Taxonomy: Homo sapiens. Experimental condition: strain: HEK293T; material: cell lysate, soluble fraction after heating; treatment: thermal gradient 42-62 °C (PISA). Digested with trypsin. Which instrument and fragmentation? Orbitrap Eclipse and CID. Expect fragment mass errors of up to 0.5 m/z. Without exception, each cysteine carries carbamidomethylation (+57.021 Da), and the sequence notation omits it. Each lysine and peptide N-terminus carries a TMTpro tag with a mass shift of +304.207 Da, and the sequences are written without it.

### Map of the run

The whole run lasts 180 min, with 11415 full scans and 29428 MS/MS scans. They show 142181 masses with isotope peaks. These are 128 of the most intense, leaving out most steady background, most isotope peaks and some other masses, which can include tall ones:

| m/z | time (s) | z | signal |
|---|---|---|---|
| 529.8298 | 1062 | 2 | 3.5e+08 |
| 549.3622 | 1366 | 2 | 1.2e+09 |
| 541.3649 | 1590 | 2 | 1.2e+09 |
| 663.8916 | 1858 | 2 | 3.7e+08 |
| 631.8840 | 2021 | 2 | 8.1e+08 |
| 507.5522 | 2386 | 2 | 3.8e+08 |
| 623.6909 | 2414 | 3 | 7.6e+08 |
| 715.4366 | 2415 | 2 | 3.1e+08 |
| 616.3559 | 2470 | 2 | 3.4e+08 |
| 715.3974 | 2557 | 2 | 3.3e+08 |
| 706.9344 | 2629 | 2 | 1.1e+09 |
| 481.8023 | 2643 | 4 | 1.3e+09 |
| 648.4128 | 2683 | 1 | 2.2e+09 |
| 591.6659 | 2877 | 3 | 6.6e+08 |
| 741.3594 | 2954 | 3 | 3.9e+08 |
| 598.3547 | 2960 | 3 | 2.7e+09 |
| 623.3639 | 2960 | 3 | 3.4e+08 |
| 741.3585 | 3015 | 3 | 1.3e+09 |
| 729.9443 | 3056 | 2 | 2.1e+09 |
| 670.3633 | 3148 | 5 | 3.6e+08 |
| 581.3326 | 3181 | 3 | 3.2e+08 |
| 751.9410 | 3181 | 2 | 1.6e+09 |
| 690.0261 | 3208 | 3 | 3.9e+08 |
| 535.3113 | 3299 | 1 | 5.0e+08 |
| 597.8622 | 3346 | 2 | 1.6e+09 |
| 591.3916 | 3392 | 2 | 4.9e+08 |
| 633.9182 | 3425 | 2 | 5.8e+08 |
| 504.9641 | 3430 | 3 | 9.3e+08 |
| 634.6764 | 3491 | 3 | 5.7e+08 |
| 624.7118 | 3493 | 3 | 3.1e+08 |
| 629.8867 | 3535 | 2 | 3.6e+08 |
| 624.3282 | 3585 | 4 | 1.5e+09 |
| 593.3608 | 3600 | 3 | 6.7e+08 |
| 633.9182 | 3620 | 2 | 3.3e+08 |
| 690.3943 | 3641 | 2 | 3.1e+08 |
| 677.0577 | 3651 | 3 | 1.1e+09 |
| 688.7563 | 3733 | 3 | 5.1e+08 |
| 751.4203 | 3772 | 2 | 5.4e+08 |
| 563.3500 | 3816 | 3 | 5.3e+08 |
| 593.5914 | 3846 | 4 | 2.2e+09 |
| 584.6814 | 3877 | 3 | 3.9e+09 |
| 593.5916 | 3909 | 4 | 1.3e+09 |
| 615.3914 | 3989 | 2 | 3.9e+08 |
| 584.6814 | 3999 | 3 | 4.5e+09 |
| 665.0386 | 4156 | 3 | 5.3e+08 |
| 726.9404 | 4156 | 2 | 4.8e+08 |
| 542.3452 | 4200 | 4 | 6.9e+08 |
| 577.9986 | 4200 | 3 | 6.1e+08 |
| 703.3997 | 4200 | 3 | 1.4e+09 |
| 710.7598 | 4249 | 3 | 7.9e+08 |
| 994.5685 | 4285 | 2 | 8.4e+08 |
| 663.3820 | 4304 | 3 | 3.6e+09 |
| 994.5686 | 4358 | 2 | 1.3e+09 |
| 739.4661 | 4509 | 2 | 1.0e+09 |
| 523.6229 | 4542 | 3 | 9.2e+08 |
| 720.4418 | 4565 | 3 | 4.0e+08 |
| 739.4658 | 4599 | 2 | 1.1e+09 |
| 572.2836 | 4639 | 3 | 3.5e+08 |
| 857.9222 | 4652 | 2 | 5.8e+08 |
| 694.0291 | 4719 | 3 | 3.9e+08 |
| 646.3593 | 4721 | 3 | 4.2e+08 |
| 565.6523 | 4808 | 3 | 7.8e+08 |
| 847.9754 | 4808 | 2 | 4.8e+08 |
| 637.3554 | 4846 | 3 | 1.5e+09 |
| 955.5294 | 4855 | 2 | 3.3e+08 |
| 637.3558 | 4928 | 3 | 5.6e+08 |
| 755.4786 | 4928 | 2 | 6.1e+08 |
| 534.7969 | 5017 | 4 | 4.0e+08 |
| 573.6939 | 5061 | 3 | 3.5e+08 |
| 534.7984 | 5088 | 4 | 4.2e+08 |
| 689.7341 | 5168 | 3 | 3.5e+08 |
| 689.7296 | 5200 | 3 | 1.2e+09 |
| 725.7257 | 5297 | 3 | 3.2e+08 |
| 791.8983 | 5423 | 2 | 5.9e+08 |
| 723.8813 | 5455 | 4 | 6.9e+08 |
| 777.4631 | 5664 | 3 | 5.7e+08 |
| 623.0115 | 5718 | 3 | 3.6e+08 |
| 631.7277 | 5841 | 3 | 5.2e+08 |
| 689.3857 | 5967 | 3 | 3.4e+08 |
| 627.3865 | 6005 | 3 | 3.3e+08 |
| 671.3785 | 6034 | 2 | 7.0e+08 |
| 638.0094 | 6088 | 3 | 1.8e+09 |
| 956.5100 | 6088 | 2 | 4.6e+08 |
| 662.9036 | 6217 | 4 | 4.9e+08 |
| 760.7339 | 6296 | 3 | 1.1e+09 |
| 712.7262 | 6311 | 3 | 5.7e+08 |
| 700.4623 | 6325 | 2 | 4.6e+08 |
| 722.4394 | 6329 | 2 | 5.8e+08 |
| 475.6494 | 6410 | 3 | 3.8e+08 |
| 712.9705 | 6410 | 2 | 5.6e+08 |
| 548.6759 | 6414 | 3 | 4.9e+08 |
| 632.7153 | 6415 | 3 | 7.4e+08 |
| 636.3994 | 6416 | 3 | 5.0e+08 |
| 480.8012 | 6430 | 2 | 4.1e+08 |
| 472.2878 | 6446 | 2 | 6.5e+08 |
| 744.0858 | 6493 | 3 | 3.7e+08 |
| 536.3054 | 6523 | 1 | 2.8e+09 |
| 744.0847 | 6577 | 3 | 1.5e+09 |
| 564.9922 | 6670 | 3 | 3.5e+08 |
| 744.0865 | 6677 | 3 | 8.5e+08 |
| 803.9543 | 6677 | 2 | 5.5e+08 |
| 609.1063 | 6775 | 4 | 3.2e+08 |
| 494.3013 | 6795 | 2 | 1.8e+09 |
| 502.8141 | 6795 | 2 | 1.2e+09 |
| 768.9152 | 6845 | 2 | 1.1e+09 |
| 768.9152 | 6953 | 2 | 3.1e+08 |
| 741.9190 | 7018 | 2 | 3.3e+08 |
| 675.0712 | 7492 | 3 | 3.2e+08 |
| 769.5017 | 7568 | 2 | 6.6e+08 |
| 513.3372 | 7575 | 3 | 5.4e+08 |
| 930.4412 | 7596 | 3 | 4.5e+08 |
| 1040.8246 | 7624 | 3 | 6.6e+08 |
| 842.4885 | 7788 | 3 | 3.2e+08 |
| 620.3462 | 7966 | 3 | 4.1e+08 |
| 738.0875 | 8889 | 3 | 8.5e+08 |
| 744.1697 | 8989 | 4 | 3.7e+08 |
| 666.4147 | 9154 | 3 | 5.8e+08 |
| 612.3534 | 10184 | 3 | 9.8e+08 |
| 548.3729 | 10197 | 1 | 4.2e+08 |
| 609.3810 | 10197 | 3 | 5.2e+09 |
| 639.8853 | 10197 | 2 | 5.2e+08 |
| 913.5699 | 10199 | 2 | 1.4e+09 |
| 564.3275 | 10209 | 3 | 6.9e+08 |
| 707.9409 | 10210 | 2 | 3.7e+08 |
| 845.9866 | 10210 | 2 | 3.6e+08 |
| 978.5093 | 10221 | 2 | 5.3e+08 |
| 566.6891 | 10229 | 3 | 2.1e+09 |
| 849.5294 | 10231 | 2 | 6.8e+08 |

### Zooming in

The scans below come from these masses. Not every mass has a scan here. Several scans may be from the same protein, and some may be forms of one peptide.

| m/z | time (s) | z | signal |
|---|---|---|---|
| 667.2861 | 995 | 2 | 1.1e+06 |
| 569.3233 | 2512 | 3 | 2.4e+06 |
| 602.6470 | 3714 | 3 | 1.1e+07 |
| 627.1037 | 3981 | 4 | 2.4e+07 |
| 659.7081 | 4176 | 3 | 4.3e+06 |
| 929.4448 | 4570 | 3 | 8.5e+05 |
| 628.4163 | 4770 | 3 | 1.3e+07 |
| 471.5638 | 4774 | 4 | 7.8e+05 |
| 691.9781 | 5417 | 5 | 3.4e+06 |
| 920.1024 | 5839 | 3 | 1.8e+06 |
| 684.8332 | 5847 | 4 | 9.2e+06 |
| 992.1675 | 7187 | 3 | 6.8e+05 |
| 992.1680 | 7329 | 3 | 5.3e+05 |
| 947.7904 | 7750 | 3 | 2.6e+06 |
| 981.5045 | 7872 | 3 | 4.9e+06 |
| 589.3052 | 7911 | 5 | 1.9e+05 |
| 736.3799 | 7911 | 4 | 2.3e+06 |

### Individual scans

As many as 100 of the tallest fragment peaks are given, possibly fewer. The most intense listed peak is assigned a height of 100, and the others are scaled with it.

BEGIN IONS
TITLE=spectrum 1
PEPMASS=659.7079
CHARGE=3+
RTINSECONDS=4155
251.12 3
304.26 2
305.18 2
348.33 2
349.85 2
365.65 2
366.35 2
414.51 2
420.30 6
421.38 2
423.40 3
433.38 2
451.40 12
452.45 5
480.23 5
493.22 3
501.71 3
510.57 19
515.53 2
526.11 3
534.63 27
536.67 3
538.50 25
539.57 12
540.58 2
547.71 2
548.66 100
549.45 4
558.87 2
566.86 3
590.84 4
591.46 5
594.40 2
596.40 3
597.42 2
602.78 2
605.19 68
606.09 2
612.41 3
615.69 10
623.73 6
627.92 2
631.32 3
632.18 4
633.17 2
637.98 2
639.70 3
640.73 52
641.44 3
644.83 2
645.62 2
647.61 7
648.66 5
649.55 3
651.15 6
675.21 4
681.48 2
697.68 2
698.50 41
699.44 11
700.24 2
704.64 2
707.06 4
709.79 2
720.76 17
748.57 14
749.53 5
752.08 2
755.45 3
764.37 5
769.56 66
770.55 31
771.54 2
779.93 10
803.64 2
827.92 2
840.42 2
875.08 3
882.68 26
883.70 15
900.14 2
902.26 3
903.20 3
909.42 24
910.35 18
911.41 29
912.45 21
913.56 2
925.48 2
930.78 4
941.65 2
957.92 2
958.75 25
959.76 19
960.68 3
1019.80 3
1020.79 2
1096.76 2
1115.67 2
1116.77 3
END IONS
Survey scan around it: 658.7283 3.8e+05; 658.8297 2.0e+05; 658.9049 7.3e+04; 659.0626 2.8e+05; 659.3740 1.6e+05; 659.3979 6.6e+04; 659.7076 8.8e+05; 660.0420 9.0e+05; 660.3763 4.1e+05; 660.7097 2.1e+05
Fragment assignments: [(451.40, "y1"), (538.50, "y2"), (698.50, "y3"), (769.56, "y4"), (882.68, "y5"), (1019.80, "y6"), (510.57, "y6(2+)"), (566.86, "y7(2+)"), (615.69, "y8(2+)"), (779.93, "y11(2+)"), (420.30, "b1"), (647.61, "b3"), (748.57, "b4"), (958.75, "b6"), (548.66, "b7(2+)"), (605.19, "b8(2+)"), (640.73, "b9(2+)"), (720.76, "b10(2+)"), (421.38, "b1 13C"), (539.57, "y2 13C"), (699.44, "y3 13C"), (749.53, "b4 13C"), (770.55, "y4 13C"), (883.70, "y5 13C"), (959.76, "b6 13C"), (1020.79, "y6 13C")]
Peptide candidates:
1. DLNTPLHLACSK | high
Source protein: Serine/threonine-protein phosphatase 6 regulatory ankyrin repeat subunit B (ANKRD44, Q8N8A2)

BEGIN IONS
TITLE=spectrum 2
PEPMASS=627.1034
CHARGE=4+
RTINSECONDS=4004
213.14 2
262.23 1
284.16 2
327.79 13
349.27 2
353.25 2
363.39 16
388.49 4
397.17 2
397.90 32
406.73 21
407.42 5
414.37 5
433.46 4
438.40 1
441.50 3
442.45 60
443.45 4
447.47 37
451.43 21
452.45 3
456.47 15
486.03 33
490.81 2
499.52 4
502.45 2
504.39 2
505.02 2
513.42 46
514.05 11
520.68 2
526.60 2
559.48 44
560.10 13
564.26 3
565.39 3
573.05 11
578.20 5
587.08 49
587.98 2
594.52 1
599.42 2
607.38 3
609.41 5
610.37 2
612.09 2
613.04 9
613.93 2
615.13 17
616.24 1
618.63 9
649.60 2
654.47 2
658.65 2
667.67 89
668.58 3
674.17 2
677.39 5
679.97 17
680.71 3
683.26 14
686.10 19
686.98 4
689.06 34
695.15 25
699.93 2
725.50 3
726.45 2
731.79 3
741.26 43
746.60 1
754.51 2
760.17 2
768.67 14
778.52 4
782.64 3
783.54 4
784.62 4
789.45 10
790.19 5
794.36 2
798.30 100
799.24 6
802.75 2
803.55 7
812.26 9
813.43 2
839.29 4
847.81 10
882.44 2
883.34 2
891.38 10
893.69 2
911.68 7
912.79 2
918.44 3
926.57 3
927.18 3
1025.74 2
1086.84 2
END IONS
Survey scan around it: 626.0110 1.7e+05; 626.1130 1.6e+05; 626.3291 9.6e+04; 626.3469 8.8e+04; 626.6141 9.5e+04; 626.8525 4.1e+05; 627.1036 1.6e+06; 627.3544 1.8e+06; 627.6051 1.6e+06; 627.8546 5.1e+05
Fragment assignments: [(451.43, "y1"), (486.03, "y3(2+)"), (667.67, "y6(2+)"), (741.26, "y7(2+)"), (798.30, "y8(2+)"), (847.81, "y9(2+)"), (891.38, "y10(2+)"), (926.57, "y11(2+)"), (689.06, "y13(3+)"), (654.47, "b3"), (327.79, "b3(2+)"), (725.50, "b4"), (363.39, "b4(2+)"), (406.73, "b5(2+)"), (911.68, "b6"), (456.47, "b6(2+)"), (513.42, "b7(2+)"), (587.08, "b8(2+)"), (695.15, "b10(2+)"), (768.67, "b11(2+)"), (414.37, "a1"), (442.45, "b1 or y2(2+)"), (559.48, "y4(2+) or y9-18(3+)"), (686.10, "b10-18(2+) or b13(3+)"), (789.45, "y8-17(2+) or y8-18(2+)"), (812.26, "b12(2+) or b5"), (452.45, "y1 13C"), (726.45, "b4 13C"), (912.79, "b6 13C")]
Peptide candidates:
1. HPDASVNFSEFSKK | high
Source protein: High mobility group protein B1 (HMGB1, P09429)

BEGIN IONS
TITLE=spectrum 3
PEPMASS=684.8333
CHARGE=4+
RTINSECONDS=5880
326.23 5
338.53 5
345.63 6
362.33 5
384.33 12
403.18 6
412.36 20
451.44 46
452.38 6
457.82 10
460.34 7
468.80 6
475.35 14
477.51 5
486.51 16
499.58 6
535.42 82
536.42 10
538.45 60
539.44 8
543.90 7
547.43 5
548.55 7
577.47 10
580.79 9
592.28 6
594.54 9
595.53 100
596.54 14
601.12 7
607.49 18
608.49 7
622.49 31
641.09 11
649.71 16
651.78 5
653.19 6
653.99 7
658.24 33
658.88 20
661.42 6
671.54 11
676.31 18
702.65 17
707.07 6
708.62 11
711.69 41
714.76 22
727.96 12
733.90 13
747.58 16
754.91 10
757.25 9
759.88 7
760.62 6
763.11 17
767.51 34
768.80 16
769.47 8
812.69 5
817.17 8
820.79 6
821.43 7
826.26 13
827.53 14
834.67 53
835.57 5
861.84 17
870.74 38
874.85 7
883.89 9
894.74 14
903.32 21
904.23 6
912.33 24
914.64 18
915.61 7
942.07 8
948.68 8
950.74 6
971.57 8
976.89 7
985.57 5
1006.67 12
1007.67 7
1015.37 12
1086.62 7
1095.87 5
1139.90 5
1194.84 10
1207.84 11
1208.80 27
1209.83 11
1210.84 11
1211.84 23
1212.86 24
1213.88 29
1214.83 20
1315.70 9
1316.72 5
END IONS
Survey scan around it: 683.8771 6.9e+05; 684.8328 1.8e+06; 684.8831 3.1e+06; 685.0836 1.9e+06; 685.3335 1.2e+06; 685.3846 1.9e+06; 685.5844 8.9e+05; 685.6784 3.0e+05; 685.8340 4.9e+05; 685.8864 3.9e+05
Fragment assignments: [(451.44, "y1"), (538.45, "y2"), (595.53, "y3"), (708.62, "y4"), (1211.84, "y8"), (711.69, "y10(2+)"), (826.26, "y12(2+)"), (883.89, "y13(2+)"), (912.33, "y14(2+)"), (985.57, "y15(2+)"), (607.49, "b3"), (767.51, "b4"), (914.64, "b5"), (971.57, "b6"), (1086.62, "b7"), (1315.70, "b9"), (658.24, "b9(2+)"), (707.07, "b10(2+)"), (870.74, "b13(2+)"), (950.74, "b14(2+)"), (1015.37, "b15(2+)"), (577.47, "y3-18"), (702.65, "y10-18(2+)"), (475.35, "b2-18"), (452.38, "y1 13C"), (539.44, "y2 13C"), (596.54, "y3 13C"), (608.49, "b3 13C"), (915.61, "b5 13C"), (1316.72, "b9 13C")]
Peptide candidates:
1. STNCFGDNDPIDVCEIGSK | high
Source protein: Inorganic pyrophosphatase 2, mitochondrial (PPA2, Q9H2U2)

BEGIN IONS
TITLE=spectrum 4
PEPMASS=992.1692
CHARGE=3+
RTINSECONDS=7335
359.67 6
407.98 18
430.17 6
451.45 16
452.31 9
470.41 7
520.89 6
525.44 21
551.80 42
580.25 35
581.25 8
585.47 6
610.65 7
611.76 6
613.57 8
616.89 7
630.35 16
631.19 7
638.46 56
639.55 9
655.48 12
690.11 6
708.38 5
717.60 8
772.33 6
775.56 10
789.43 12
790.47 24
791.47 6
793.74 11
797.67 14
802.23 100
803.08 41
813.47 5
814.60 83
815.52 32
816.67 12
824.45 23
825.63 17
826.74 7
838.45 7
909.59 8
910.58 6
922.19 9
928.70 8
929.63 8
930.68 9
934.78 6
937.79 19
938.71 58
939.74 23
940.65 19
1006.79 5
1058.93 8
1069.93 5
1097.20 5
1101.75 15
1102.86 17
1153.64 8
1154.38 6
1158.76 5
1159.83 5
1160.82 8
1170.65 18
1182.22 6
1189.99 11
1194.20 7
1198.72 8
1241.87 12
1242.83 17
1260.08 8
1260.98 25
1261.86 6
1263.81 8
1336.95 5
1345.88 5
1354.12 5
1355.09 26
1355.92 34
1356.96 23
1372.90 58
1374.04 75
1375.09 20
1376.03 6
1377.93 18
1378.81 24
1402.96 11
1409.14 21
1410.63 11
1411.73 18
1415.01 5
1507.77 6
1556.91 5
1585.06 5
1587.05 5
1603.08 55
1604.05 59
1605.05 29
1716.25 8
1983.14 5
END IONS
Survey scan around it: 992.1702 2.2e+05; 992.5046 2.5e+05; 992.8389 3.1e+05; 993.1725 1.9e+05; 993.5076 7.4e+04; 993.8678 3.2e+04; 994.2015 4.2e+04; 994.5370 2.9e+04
Fragment assignments: [(451.45, "y1"), (580.25, "y2"), (717.60, "y3"), (814.60, "y4"), (407.98, "y4(2+)"), (929.63, "y5"), (1377.93, "y8"), (1603.08, "y10"), (802.23, "y10(2+)"), (937.79, "y13(2+)"), (525.44, "b2"), (638.46, "b3"), (824.45, "b4"), (938.71, "b5"), (1101.75, "b6"), (1158.76, "b7"), (1372.90, "b9"), (797.67, "y4-17"), (928.70, "y13-18(2+)"), (1241.87, "b8-18"), (1242.83, "b8-17"), (790.47, "b11-18(2+)"), (610.65, "a3"), (581.25, "y2 13C"), (639.55, "b3 13C"), (815.52, "y4 13C"), (939.74, "b5 13C"), (1604.05, "y10 13C")]
Peptide candidates:
1. GYIWNYGTLPQTW[Dioxidation]EDPHEK | medium
Source protein: Inorganic pyrophosphatase 2, mitochondrial (PPA2, Q9H2U2), if the peptide is right

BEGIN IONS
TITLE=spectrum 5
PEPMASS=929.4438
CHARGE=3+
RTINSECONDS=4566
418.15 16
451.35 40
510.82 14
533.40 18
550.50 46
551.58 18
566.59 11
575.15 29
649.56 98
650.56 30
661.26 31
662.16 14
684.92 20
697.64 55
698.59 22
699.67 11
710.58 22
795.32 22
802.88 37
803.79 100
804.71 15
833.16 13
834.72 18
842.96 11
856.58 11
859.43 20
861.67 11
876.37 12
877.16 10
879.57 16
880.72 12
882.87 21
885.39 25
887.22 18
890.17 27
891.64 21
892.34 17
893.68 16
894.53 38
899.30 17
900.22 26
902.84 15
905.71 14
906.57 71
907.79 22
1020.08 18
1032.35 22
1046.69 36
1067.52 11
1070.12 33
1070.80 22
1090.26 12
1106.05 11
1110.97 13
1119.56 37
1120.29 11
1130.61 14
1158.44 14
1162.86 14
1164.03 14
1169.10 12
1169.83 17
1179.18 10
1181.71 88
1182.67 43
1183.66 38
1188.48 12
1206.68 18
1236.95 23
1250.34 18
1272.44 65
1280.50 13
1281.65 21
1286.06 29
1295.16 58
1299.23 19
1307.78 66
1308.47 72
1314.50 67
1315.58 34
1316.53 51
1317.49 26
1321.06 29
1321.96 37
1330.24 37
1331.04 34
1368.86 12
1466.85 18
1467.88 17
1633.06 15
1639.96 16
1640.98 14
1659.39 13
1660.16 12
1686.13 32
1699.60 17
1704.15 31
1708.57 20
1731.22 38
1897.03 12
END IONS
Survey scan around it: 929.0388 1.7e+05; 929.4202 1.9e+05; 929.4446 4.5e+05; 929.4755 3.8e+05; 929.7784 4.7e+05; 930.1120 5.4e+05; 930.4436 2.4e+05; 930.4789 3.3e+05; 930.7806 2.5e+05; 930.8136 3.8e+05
Fragment assignments: no assignments
Peptide candidates: no reliable match

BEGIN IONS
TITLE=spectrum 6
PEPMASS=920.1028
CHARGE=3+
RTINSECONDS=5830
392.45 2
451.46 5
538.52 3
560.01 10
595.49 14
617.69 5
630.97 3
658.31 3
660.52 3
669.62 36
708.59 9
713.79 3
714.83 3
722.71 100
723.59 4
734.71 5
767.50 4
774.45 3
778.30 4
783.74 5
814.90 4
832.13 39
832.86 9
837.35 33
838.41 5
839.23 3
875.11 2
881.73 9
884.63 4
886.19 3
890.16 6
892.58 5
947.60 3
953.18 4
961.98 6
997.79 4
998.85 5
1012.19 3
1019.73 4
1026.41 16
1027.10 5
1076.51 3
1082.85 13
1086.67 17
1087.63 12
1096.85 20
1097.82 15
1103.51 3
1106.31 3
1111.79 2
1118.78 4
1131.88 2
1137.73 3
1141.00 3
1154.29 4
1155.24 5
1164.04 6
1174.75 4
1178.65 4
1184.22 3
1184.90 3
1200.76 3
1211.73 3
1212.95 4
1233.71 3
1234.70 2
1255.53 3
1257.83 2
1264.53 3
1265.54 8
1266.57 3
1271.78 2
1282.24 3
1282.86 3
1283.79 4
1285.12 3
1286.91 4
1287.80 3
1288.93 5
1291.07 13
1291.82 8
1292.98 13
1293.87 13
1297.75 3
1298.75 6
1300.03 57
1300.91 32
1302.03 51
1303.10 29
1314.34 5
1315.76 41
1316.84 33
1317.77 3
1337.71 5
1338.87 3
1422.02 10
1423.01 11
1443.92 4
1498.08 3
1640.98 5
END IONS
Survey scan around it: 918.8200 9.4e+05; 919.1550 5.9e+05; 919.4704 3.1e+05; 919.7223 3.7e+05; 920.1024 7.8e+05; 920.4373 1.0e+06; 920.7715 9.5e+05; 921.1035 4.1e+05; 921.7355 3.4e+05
Fragment assignments: no assignments
Peptide candidates: no confident match

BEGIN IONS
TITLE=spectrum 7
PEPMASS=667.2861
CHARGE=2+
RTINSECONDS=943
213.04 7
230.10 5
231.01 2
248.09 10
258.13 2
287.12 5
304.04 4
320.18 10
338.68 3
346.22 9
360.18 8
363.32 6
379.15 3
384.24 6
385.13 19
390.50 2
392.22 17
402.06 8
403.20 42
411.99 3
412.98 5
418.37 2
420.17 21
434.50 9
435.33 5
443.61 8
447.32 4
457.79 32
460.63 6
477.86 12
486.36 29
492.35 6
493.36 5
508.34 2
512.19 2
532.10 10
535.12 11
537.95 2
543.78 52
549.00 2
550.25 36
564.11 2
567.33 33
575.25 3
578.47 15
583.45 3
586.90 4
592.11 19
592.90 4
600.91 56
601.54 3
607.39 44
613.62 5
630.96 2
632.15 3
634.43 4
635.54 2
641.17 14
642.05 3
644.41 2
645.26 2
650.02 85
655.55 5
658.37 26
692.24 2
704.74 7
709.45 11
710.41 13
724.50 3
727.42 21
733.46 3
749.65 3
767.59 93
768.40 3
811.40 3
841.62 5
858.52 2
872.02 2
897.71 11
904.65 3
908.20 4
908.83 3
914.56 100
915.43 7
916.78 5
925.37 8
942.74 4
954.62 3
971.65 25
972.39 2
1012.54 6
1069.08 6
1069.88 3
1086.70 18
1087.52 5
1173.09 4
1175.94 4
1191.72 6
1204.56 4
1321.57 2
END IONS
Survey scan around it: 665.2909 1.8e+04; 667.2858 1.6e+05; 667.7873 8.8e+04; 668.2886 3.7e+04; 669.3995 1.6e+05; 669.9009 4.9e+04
Compared with scan 3, this peptide measures about 1402.75 Da lighter. The peaks in common include that scan's b3, b4, b5, b6 and b7.
Fragment assignments: [(248.09, "y2"), (363.32, "y3"), (420.17, "y4"), (567.33, "y5"), (727.42, "y6"), (392.22, "b1"), (607.39, "b3"), (767.59, "b4"), (914.56, "b5"), (971.65, "b6"), (1086.70, "b7"), (230.10, "y2-18"), (346.22, "y3-17"), (403.20, "y4-17"), (550.25, "y5-17"), (709.45, "y6-18"), (710.41, "y6-17"), (925.37, "y8-17"), (954.62, "b6-17"), (658.37, "precursor-18(2+)"), (768.40, "b4 13C"), (915.43, "b5 13C"), (1087.52, "b7 13C")]
Peptide candidates:
1. STNCFGDND | high
Source protein: Inorganic pyrophosphatase 2, mitochondrial (PPA2, Q9H2U2)

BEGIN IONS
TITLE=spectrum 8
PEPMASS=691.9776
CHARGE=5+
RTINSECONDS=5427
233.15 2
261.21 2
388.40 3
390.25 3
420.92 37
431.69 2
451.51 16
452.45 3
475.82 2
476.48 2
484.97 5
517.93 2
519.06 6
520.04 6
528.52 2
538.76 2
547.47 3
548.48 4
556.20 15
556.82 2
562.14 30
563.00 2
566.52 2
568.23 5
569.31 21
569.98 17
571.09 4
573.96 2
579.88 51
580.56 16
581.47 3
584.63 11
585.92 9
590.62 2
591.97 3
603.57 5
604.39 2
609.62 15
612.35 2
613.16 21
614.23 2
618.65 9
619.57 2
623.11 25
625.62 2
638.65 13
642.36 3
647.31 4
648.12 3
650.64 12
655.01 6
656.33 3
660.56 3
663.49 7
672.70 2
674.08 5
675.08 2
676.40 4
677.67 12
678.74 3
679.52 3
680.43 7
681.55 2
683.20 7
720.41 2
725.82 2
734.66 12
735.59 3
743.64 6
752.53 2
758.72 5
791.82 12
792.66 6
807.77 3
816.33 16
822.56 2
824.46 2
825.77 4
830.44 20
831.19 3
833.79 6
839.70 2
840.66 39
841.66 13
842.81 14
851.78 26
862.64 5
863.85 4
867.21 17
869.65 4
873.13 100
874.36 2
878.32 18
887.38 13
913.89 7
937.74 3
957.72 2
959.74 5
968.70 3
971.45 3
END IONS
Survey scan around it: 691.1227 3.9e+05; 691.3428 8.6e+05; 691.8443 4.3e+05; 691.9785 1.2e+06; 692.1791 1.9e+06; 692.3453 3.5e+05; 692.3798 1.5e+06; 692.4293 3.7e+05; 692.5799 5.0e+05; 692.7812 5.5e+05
Fragment assignments: [(451.51, "y1"), (580.56, "y2"), (743.64, "y3"), (840.66, "y4"), (420.92, "y4(2+)"), (968.70, "y5"), (816.33, "y8(2+)"), (851.78, "y9(2+)"), (887.38, "y10(2+)"), (584.63, "b5(2+)"), (677.67, "b6(2+)"), (830.44, "b14(3+)"), (873.13, "b15(3+)"), (842.81, "b9(2+) or y9-18(2+)"), (878.32, "b10(2+) or y10-18(2+)"), (452.45, "y1 13C"), (581.47, "y2 13C"), (841.66, "y4 13C")]
Peptide candidates:
1. KLGEMWN[Deamidated]NTAADDKQPYEK | low
2. KLGEMWNN[Deamidated]TAADDKQPYEK | low
Source protein: High mobility group protein B1 (HMGB1, P09429), if the peptide is right

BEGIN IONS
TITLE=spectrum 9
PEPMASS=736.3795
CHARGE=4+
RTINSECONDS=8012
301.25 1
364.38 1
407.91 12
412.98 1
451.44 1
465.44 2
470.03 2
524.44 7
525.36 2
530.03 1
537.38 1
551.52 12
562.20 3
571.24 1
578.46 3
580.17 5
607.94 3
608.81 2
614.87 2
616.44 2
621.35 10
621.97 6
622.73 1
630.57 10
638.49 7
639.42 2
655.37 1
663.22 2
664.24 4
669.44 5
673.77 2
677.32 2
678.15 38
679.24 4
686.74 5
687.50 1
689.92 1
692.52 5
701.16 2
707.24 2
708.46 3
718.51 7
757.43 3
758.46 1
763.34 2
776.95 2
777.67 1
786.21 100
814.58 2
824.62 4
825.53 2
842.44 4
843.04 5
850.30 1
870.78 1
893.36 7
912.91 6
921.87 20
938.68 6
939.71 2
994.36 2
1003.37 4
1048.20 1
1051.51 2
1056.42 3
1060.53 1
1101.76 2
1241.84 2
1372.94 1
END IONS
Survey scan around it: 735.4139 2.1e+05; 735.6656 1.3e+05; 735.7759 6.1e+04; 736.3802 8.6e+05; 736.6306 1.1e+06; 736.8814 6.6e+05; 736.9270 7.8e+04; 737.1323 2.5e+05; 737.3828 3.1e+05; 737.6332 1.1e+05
Fragment assignments: [(814.58, "y4"), (407.91, "y4(2+)"), (786.21, "y10(2+)"), (893.36, "y12(2+)"), (921.87, "y13(2+)"), (1003.37, "y14(2+)"), (638.49, "b3"), (824.62, "b4"), (938.68, "b5"), (1101.76, "b6"), (551.52, "b6(2+)"), (630.57, "b8(2+)"), (1241.84, "b8-18"), (678.15, "b9-18(2+)"), (621.35, "b3-17 or b8-18(2+)"), (639.42, "b3 13C"), (825.53, "b4 13C"), (939.71, "b5 13C")]
Peptide candidates:
1. GYIWNYGTLPQTWEDPHEK | high
Source protein: Inorganic pyrophosphatase 2, mitochondrial (PPA2, Q9H2U2)

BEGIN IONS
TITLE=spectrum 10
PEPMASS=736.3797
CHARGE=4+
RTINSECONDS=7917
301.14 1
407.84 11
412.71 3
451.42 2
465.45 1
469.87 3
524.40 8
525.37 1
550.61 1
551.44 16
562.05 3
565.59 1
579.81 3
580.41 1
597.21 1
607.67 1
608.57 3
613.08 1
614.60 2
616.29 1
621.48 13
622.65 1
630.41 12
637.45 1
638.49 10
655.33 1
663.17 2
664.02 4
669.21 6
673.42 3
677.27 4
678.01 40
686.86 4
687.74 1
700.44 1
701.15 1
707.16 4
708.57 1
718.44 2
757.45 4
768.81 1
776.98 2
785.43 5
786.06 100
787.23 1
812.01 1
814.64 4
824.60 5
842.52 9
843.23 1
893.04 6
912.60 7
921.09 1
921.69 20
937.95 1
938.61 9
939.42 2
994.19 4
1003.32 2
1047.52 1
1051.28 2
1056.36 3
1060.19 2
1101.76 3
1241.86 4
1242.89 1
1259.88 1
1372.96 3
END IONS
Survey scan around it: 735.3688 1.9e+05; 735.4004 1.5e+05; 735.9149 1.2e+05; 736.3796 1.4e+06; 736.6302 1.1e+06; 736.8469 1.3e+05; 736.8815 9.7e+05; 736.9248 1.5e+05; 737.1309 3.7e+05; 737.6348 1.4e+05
Same precursor as scan 9, but 2 min earlier. Recurring here: scan 9's b6(2+), b8(2+), y4, y4(2+), y10(2+), y12(2+), y13(2+) and y14(2+).
Fragment assignments: [(451.42, "y1"), (814.64, "y4"), (407.84, "y4(2+)"), (673.42, "y8(2+)"), (786.06, "y10(2+)"), (524.40, "y10(3+)"), (842.52, "y11(2+)"), (893.04, "y12(2+)"), (921.69, "y13(2+)"), (1003.32, "y14(2+)"), (707.16, "y15(3+)"), (638.49, "b3"), (824.60, "b4"), (938.61, "b5"), (1101.76, "b6"), (551.44, "b6(2+)"), (630.41, "b8(2+)"), (1372.96, "b9"), (776.98, "y10-18(2+)"), (994.19, "y14-18(2+)"), (678.01, "b9-18(2+)"), (1056.36, "b15-18(2+)"), (621.48, "b3-17 or b8-18(2+)"), (939.42, "b5 13C")]
Peptide candidates:
1. GYIWNYGTLPQTWEDPHEK | high
Source protein: Inorganic pyrophosphatase 2, mitochondrial (PPA2, Q9H2U2)

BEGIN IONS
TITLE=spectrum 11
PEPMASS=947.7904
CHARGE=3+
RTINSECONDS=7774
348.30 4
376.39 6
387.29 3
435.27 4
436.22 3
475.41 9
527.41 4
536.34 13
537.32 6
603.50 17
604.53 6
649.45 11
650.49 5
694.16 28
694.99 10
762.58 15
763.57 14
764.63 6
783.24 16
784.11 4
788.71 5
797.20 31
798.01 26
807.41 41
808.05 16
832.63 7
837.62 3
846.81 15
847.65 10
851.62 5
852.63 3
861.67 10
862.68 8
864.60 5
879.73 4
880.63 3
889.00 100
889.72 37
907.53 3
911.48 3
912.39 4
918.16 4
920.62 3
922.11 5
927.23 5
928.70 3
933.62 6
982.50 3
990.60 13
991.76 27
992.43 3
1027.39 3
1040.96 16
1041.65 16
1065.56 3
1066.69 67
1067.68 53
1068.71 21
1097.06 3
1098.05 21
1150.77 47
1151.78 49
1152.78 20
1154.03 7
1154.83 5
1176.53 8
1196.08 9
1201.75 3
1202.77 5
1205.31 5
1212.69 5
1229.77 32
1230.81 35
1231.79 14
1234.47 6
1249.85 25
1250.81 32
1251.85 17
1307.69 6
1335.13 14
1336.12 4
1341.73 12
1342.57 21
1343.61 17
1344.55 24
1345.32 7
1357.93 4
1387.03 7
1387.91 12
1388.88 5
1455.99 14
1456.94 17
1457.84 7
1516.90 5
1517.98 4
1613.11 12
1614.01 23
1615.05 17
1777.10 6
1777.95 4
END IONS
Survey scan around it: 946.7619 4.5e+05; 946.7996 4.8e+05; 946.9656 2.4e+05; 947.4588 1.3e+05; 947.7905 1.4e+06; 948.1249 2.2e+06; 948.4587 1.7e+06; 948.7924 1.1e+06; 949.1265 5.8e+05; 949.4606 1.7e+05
Fragment assignments: [(435.27, "y3"), (536.34, "y4"), (649.45, "y5"), (762.58, "y6"), (861.67, "y7"), (990.60, "y8"), (1150.77, "y9"), (1249.85, "y10"), (694.16, "y11(2+)"), (376.39, "b1"), (475.41, "b2"), (603.50, "b3"), (864.60, "b5"), (1066.69, "b7"), (1229.77, "b8"), (797.20, "b11(2+)"), (846.81, "b12(2+)"), (1040.96, "b15(2+)"), (933.62, "b6-18"), (1212.69, "b8-17"), (837.62, "b12-18(2+)"), (1201.75, "a8"), (537.32, "y4 13C"), (604.53, "b3 13C"), (650.49, "y5 13C"), (1067.68, "b7 13C")]
Peptide candidates:
1. AVQCTSDYPEHVCEVLLTMER | high
Source protein: Spliceosome associated factor 3, U4/U6 recycling protein (SART3, Q15020)

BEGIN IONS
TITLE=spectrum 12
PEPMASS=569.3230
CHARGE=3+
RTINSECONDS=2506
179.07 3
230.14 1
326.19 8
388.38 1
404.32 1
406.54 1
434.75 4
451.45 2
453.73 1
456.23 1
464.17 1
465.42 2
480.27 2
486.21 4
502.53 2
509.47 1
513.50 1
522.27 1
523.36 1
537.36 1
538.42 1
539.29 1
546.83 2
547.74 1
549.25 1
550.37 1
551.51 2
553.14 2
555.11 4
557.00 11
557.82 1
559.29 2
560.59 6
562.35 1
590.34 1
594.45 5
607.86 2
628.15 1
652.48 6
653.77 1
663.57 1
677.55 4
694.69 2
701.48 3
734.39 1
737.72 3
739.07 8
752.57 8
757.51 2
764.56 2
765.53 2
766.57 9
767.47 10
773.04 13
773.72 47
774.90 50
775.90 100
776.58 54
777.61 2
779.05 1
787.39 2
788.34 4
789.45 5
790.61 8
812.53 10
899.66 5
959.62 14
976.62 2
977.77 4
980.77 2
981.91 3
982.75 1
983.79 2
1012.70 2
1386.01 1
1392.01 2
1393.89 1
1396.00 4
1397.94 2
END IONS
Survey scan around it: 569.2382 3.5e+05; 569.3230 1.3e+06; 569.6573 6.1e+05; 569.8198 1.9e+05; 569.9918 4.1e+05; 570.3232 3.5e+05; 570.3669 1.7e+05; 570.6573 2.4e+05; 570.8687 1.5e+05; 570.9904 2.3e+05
Fragment assignments: [(557.00, "y7(2+)"), (594.45, "b2"), (752.57, "b4"), (899.66, "b5"), (766.57, "b8(2+)"), (677.55, "y3-17"), (790.61, "y4-17"), (757.51, "b8-18(2+)")]
Peptide candidates:
1. CESAFLSKR | fairly high
Source protein: Large ribosomal subunit protein eL24 (RPL24, P83731)

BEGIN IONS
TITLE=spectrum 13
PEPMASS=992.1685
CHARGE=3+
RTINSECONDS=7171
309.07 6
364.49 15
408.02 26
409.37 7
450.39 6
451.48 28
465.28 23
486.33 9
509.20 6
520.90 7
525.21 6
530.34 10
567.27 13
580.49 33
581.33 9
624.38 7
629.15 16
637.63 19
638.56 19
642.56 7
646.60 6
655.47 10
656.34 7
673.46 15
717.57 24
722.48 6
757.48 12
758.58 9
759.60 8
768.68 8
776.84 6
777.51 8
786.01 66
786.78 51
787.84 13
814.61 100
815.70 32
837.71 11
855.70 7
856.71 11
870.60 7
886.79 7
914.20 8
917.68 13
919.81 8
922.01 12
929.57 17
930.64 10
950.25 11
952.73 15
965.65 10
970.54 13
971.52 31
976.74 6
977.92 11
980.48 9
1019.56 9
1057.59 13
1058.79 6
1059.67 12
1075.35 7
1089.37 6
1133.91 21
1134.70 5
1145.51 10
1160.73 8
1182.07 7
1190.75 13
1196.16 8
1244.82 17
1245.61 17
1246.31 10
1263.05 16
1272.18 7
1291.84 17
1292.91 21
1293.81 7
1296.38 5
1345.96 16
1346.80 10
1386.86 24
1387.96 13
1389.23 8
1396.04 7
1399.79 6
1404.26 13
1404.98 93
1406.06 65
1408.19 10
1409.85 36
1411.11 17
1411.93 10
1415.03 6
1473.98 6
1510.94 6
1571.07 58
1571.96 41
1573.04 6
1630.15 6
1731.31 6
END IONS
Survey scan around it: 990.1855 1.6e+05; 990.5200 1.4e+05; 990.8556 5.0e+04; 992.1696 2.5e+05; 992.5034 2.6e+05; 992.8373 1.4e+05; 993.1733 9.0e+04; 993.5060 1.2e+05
Relative to scan 10, this peptide measures about 31.99 Da heavier. Shared peaks include scan 10's b3, y1, y4, y4(2+), y8(2+) and y10(2+). Moved by the same mass: that scan's b4 to 856.71, b5 to 970.54, b9 to 1404.98.
Fragment assignments: [(451.48, "y1"), (580.49, "y2"), (717.57, "y3"), (814.61, "y4"), (408.02, "y4(2+)"), (929.57, "y5"), (1244.82, "y7"), (1345.96, "y8"), (673.46, "y8(2+)"), (1473.98, "y9"), (1571.07, "y10"), (786.01, "y10(2+)"), (638.56, "b3"), (856.71, "b4"), (970.54, "b5"), (1190.75, "b7"), (1291.84, "b8"), (1404.98, "b9"), (1263.05, "b18(2+)"), (952.73, "b5-18"), (1386.86, "b9-18"), (950.25, "b13-18(2+)"), (581.33, "y2 13C"), (930.64, "y5 13C"), (1346.80, "y8 13C"), (1387.96, "b9-18 13C"), (1406.06, "b9 13C"), (1571.96, "y10 13C")]
Peptide candidates:
1. GYIW[Dioxidation]NYGTLPQTWEDPHEK | fairly high
Source protein: Inorganic pyrophosphatase 2, mitochondrial (PPA2, Q9H2U2)

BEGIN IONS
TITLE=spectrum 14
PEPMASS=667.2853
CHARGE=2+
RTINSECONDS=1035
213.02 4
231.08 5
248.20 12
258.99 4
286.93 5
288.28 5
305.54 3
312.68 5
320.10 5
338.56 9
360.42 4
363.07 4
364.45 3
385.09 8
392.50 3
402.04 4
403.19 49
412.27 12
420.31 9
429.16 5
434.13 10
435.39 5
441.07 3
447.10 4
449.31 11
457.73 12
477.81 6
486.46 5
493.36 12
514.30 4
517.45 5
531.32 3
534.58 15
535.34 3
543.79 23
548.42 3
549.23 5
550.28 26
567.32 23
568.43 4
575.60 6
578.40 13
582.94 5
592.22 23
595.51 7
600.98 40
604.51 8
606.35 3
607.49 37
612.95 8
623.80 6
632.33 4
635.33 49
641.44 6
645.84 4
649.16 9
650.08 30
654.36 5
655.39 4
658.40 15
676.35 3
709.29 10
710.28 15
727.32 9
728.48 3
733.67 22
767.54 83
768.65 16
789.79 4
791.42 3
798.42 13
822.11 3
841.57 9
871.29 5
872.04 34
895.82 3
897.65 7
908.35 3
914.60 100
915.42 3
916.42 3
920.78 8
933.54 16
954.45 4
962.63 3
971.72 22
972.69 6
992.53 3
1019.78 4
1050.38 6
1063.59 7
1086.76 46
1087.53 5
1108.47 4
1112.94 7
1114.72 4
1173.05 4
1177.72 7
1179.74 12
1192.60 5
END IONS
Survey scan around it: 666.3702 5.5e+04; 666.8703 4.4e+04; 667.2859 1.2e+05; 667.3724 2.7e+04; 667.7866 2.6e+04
Same precursor as scan 7, but 2 min later. The peaks in common include scan 7's b4, b5, b6, b7, y2, y4, y5 and y6.
Fragment assignments: [(248.20, "y2"), (420.31, "y4"), (567.32, "y5"), (727.32, "y6"), (392.50, "b1"), (493.36, "b2"), (607.49, "b3"), (767.54, "b4"), (914.60, "b5"), (971.72, "b6"), (1086.76, "b7"), (550.28, "y5-17"), (709.29, "y6-18"), (710.28, "y6-17"), (364.45, "a1"), (658.40, "precursor-18(2+)"), (568.43, "y5 13C"), (728.48, "y6 13C"), (768.65, "b4 13C"), (915.42, "b5 13C"), (972.69, "b6 13C")]
Peptide candidates:
1. STNCFGDND | high
Source protein: Inorganic pyrophosphatase 2, mitochondrial (PPA2, Q9H2U2)

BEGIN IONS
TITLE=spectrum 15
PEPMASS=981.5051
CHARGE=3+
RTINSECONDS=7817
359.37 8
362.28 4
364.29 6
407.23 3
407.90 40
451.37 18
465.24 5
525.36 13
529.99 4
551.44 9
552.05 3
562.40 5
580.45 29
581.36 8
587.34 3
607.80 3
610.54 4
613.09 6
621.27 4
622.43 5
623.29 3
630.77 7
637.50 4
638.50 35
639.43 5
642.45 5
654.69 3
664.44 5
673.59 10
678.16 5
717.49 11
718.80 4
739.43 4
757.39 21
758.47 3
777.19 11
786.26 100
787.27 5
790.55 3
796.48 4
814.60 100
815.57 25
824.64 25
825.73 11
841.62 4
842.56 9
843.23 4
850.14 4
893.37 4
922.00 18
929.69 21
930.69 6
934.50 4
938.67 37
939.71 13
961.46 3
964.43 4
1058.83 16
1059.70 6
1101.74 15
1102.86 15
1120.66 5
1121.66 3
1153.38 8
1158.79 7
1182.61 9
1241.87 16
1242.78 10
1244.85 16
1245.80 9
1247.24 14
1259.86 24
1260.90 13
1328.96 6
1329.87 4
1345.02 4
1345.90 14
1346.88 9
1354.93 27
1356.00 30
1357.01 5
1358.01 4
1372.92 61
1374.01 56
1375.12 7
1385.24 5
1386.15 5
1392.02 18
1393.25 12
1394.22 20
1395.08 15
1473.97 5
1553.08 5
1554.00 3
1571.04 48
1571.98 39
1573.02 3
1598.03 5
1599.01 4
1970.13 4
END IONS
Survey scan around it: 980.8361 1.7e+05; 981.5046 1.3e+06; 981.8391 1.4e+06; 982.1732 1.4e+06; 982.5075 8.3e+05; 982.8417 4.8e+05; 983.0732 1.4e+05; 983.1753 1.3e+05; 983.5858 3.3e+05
The same neutral mass as scan 10, at another charge, but 2 min earlier. Recurring here: scan 10's b9, y1, y4, y4(2+), y8(2+), y10(2+), y11(2+) and y12(2+).
Fragment assignments: [(451.37, "y1"), (580.45, "y2"), (717.49, "y3"), (359.37, "y3(2+)"), (814.60, "y4"), (407.90, "y4(2+)"), (929.69, "y5"), (1058.83, "y6"), (529.99, "y6(2+)"), (1244.85, "y7"), (1345.90, "y8"), (673.59, "y8(2+)"), (1473.97, "y9"), (1571.04, "y10"), (786.26, "y10(2+)"), (842.56, "y11(2+)"), (893.37, "y12(2+)"), (1153.38, "y16(2+)"), (362.28, "b1"), (525.36, "b2"), (638.50, "b3"), (824.64, "b4"), (938.67, "b5"), (1101.74, "b6"), (551.44, "b6(2+)"), (1158.79, "b7"), (1259.86, "b8"), (1372.92, "b9"), (1598.03, "b11"), (850.14, "b12(2+)"), (777.19, "y10-18(2+)"), (1241.87, "b8-18"), (1354.93, "b9-18"), (678.16, "b9-18(2+)"), (790.55, "b11-18(2+)"), (610.54, "a3"), (581.36, "y2 13C"), (639.43, "b3 13C"), (815.57, "y4 13C"), (825.73, "b4 13C"), (930.69, "y5 13C"), (939.71, "b5 13C"), (1059.70, "y6 13C"), (1245.80, "y7 13C"), (1260.90, "b8 13C"), (1346.88, "y8 13C"), (1374.01, "b9 13C"), (1571.98, "y10 13C"), (1599.01, "b11 13C")]
Peptide candidates:
1. GYIWNYGTLPQTWEDPHEK | high
Source protein: Inorganic pyrophosphatase 2, mitochondrial (PPA2, Q9H2U2)

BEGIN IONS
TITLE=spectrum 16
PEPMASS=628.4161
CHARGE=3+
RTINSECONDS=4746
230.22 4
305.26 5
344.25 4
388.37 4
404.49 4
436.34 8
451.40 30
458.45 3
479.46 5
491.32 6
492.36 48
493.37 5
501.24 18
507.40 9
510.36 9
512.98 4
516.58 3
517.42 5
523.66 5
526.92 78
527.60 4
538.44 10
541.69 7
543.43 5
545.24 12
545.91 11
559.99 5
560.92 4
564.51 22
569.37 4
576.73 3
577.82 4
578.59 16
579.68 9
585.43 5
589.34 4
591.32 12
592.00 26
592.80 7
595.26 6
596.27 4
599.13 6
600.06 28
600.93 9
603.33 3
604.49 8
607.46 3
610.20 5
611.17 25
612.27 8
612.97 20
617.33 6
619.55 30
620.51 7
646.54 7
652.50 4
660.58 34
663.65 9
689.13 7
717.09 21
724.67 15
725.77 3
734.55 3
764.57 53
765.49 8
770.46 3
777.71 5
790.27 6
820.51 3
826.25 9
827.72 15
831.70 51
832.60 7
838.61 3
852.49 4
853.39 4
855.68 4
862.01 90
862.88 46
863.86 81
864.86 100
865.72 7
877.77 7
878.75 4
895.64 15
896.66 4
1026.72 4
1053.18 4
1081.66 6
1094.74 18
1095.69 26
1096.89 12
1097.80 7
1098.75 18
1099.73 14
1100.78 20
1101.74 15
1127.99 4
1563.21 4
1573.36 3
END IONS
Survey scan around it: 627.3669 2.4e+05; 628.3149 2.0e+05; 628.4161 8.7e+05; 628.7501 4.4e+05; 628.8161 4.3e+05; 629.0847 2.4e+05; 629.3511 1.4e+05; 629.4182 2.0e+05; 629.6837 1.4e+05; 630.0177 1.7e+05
Fragment assignments: [(451.40, "y1"), (564.51, "y2"), (663.65, "y3"), (734.55, "y4"), (831.70, "y5"), (689.13, "y7(2+)"), (724.67, "y8(2+)"), (436.34, "b1"), (507.40, "b2"), (526.92, "b4(2+)"), (611.17, "b6(2+)"), (660.58, "b7(2+)"), (717.09, "b8(2+)"), (646.54, "y3-17"), (479.46, "a2"), (832.60, "y5 13C")]
Peptide candidates:
1. MAIKPAVLK | high
Source protein: Cytochrome b5 reductase 4 (CYB5R4, Q7L1T6)

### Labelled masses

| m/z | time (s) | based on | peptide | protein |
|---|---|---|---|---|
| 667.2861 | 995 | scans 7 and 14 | STNCFGDND | PPA2 |
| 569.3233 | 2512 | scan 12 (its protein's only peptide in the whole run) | CESAFLSKR | RPL24 (rests on one peptide) |
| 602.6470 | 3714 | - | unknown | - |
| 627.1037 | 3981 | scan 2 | HPDASVNFSEFSKK | HMGB1 |
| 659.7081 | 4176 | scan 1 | DLNTPLHLACSK | ANKRD44 |
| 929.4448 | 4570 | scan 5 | unknown | - |
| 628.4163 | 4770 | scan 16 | MAIKPAVLK | CYB5R4 |
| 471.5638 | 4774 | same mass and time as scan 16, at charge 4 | MAIKPAVLK | CYB5R4 |
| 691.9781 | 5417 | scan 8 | KLGEMWN[Deamidated]NTAADDKQPYEK (only a guess) | HMGB1, if the peptide is right |
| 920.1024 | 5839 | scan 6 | unknown | - |
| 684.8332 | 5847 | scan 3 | STNCFGDNDPIDVCEIGSK | PPA2 |
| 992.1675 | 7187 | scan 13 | GYIW[Dioxidation]NYGTLPQTWEDPHEK | PPA2 |
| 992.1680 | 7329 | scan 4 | GYIWNYGTLPQTW[Dioxidation]EDPHEK (uncertain) | PPA2, if the peptide is right |
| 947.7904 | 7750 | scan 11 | AVQCTSDYPEHVCEVLLTMER | SART3 |
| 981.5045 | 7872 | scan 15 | GYIWNYGTLPQTWEDPHEK | PPA2 |
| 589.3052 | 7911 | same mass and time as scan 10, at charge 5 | GYIWNYGTLPQTWEDPHEK | PPA2 |
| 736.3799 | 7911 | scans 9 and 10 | GYIWNYGTLPQTWEDPHEK | PPA2 |

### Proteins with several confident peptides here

- Scans 3, 7, 9, 10, 13, 14 and 15: 3 peptides of Inorganic pyrophosphatase 2, mitochondrial (PPA2, Q9H2U2). These scans cover residues 137-155 and 158-176 of its 334 residues. Scan 4 may belong here too.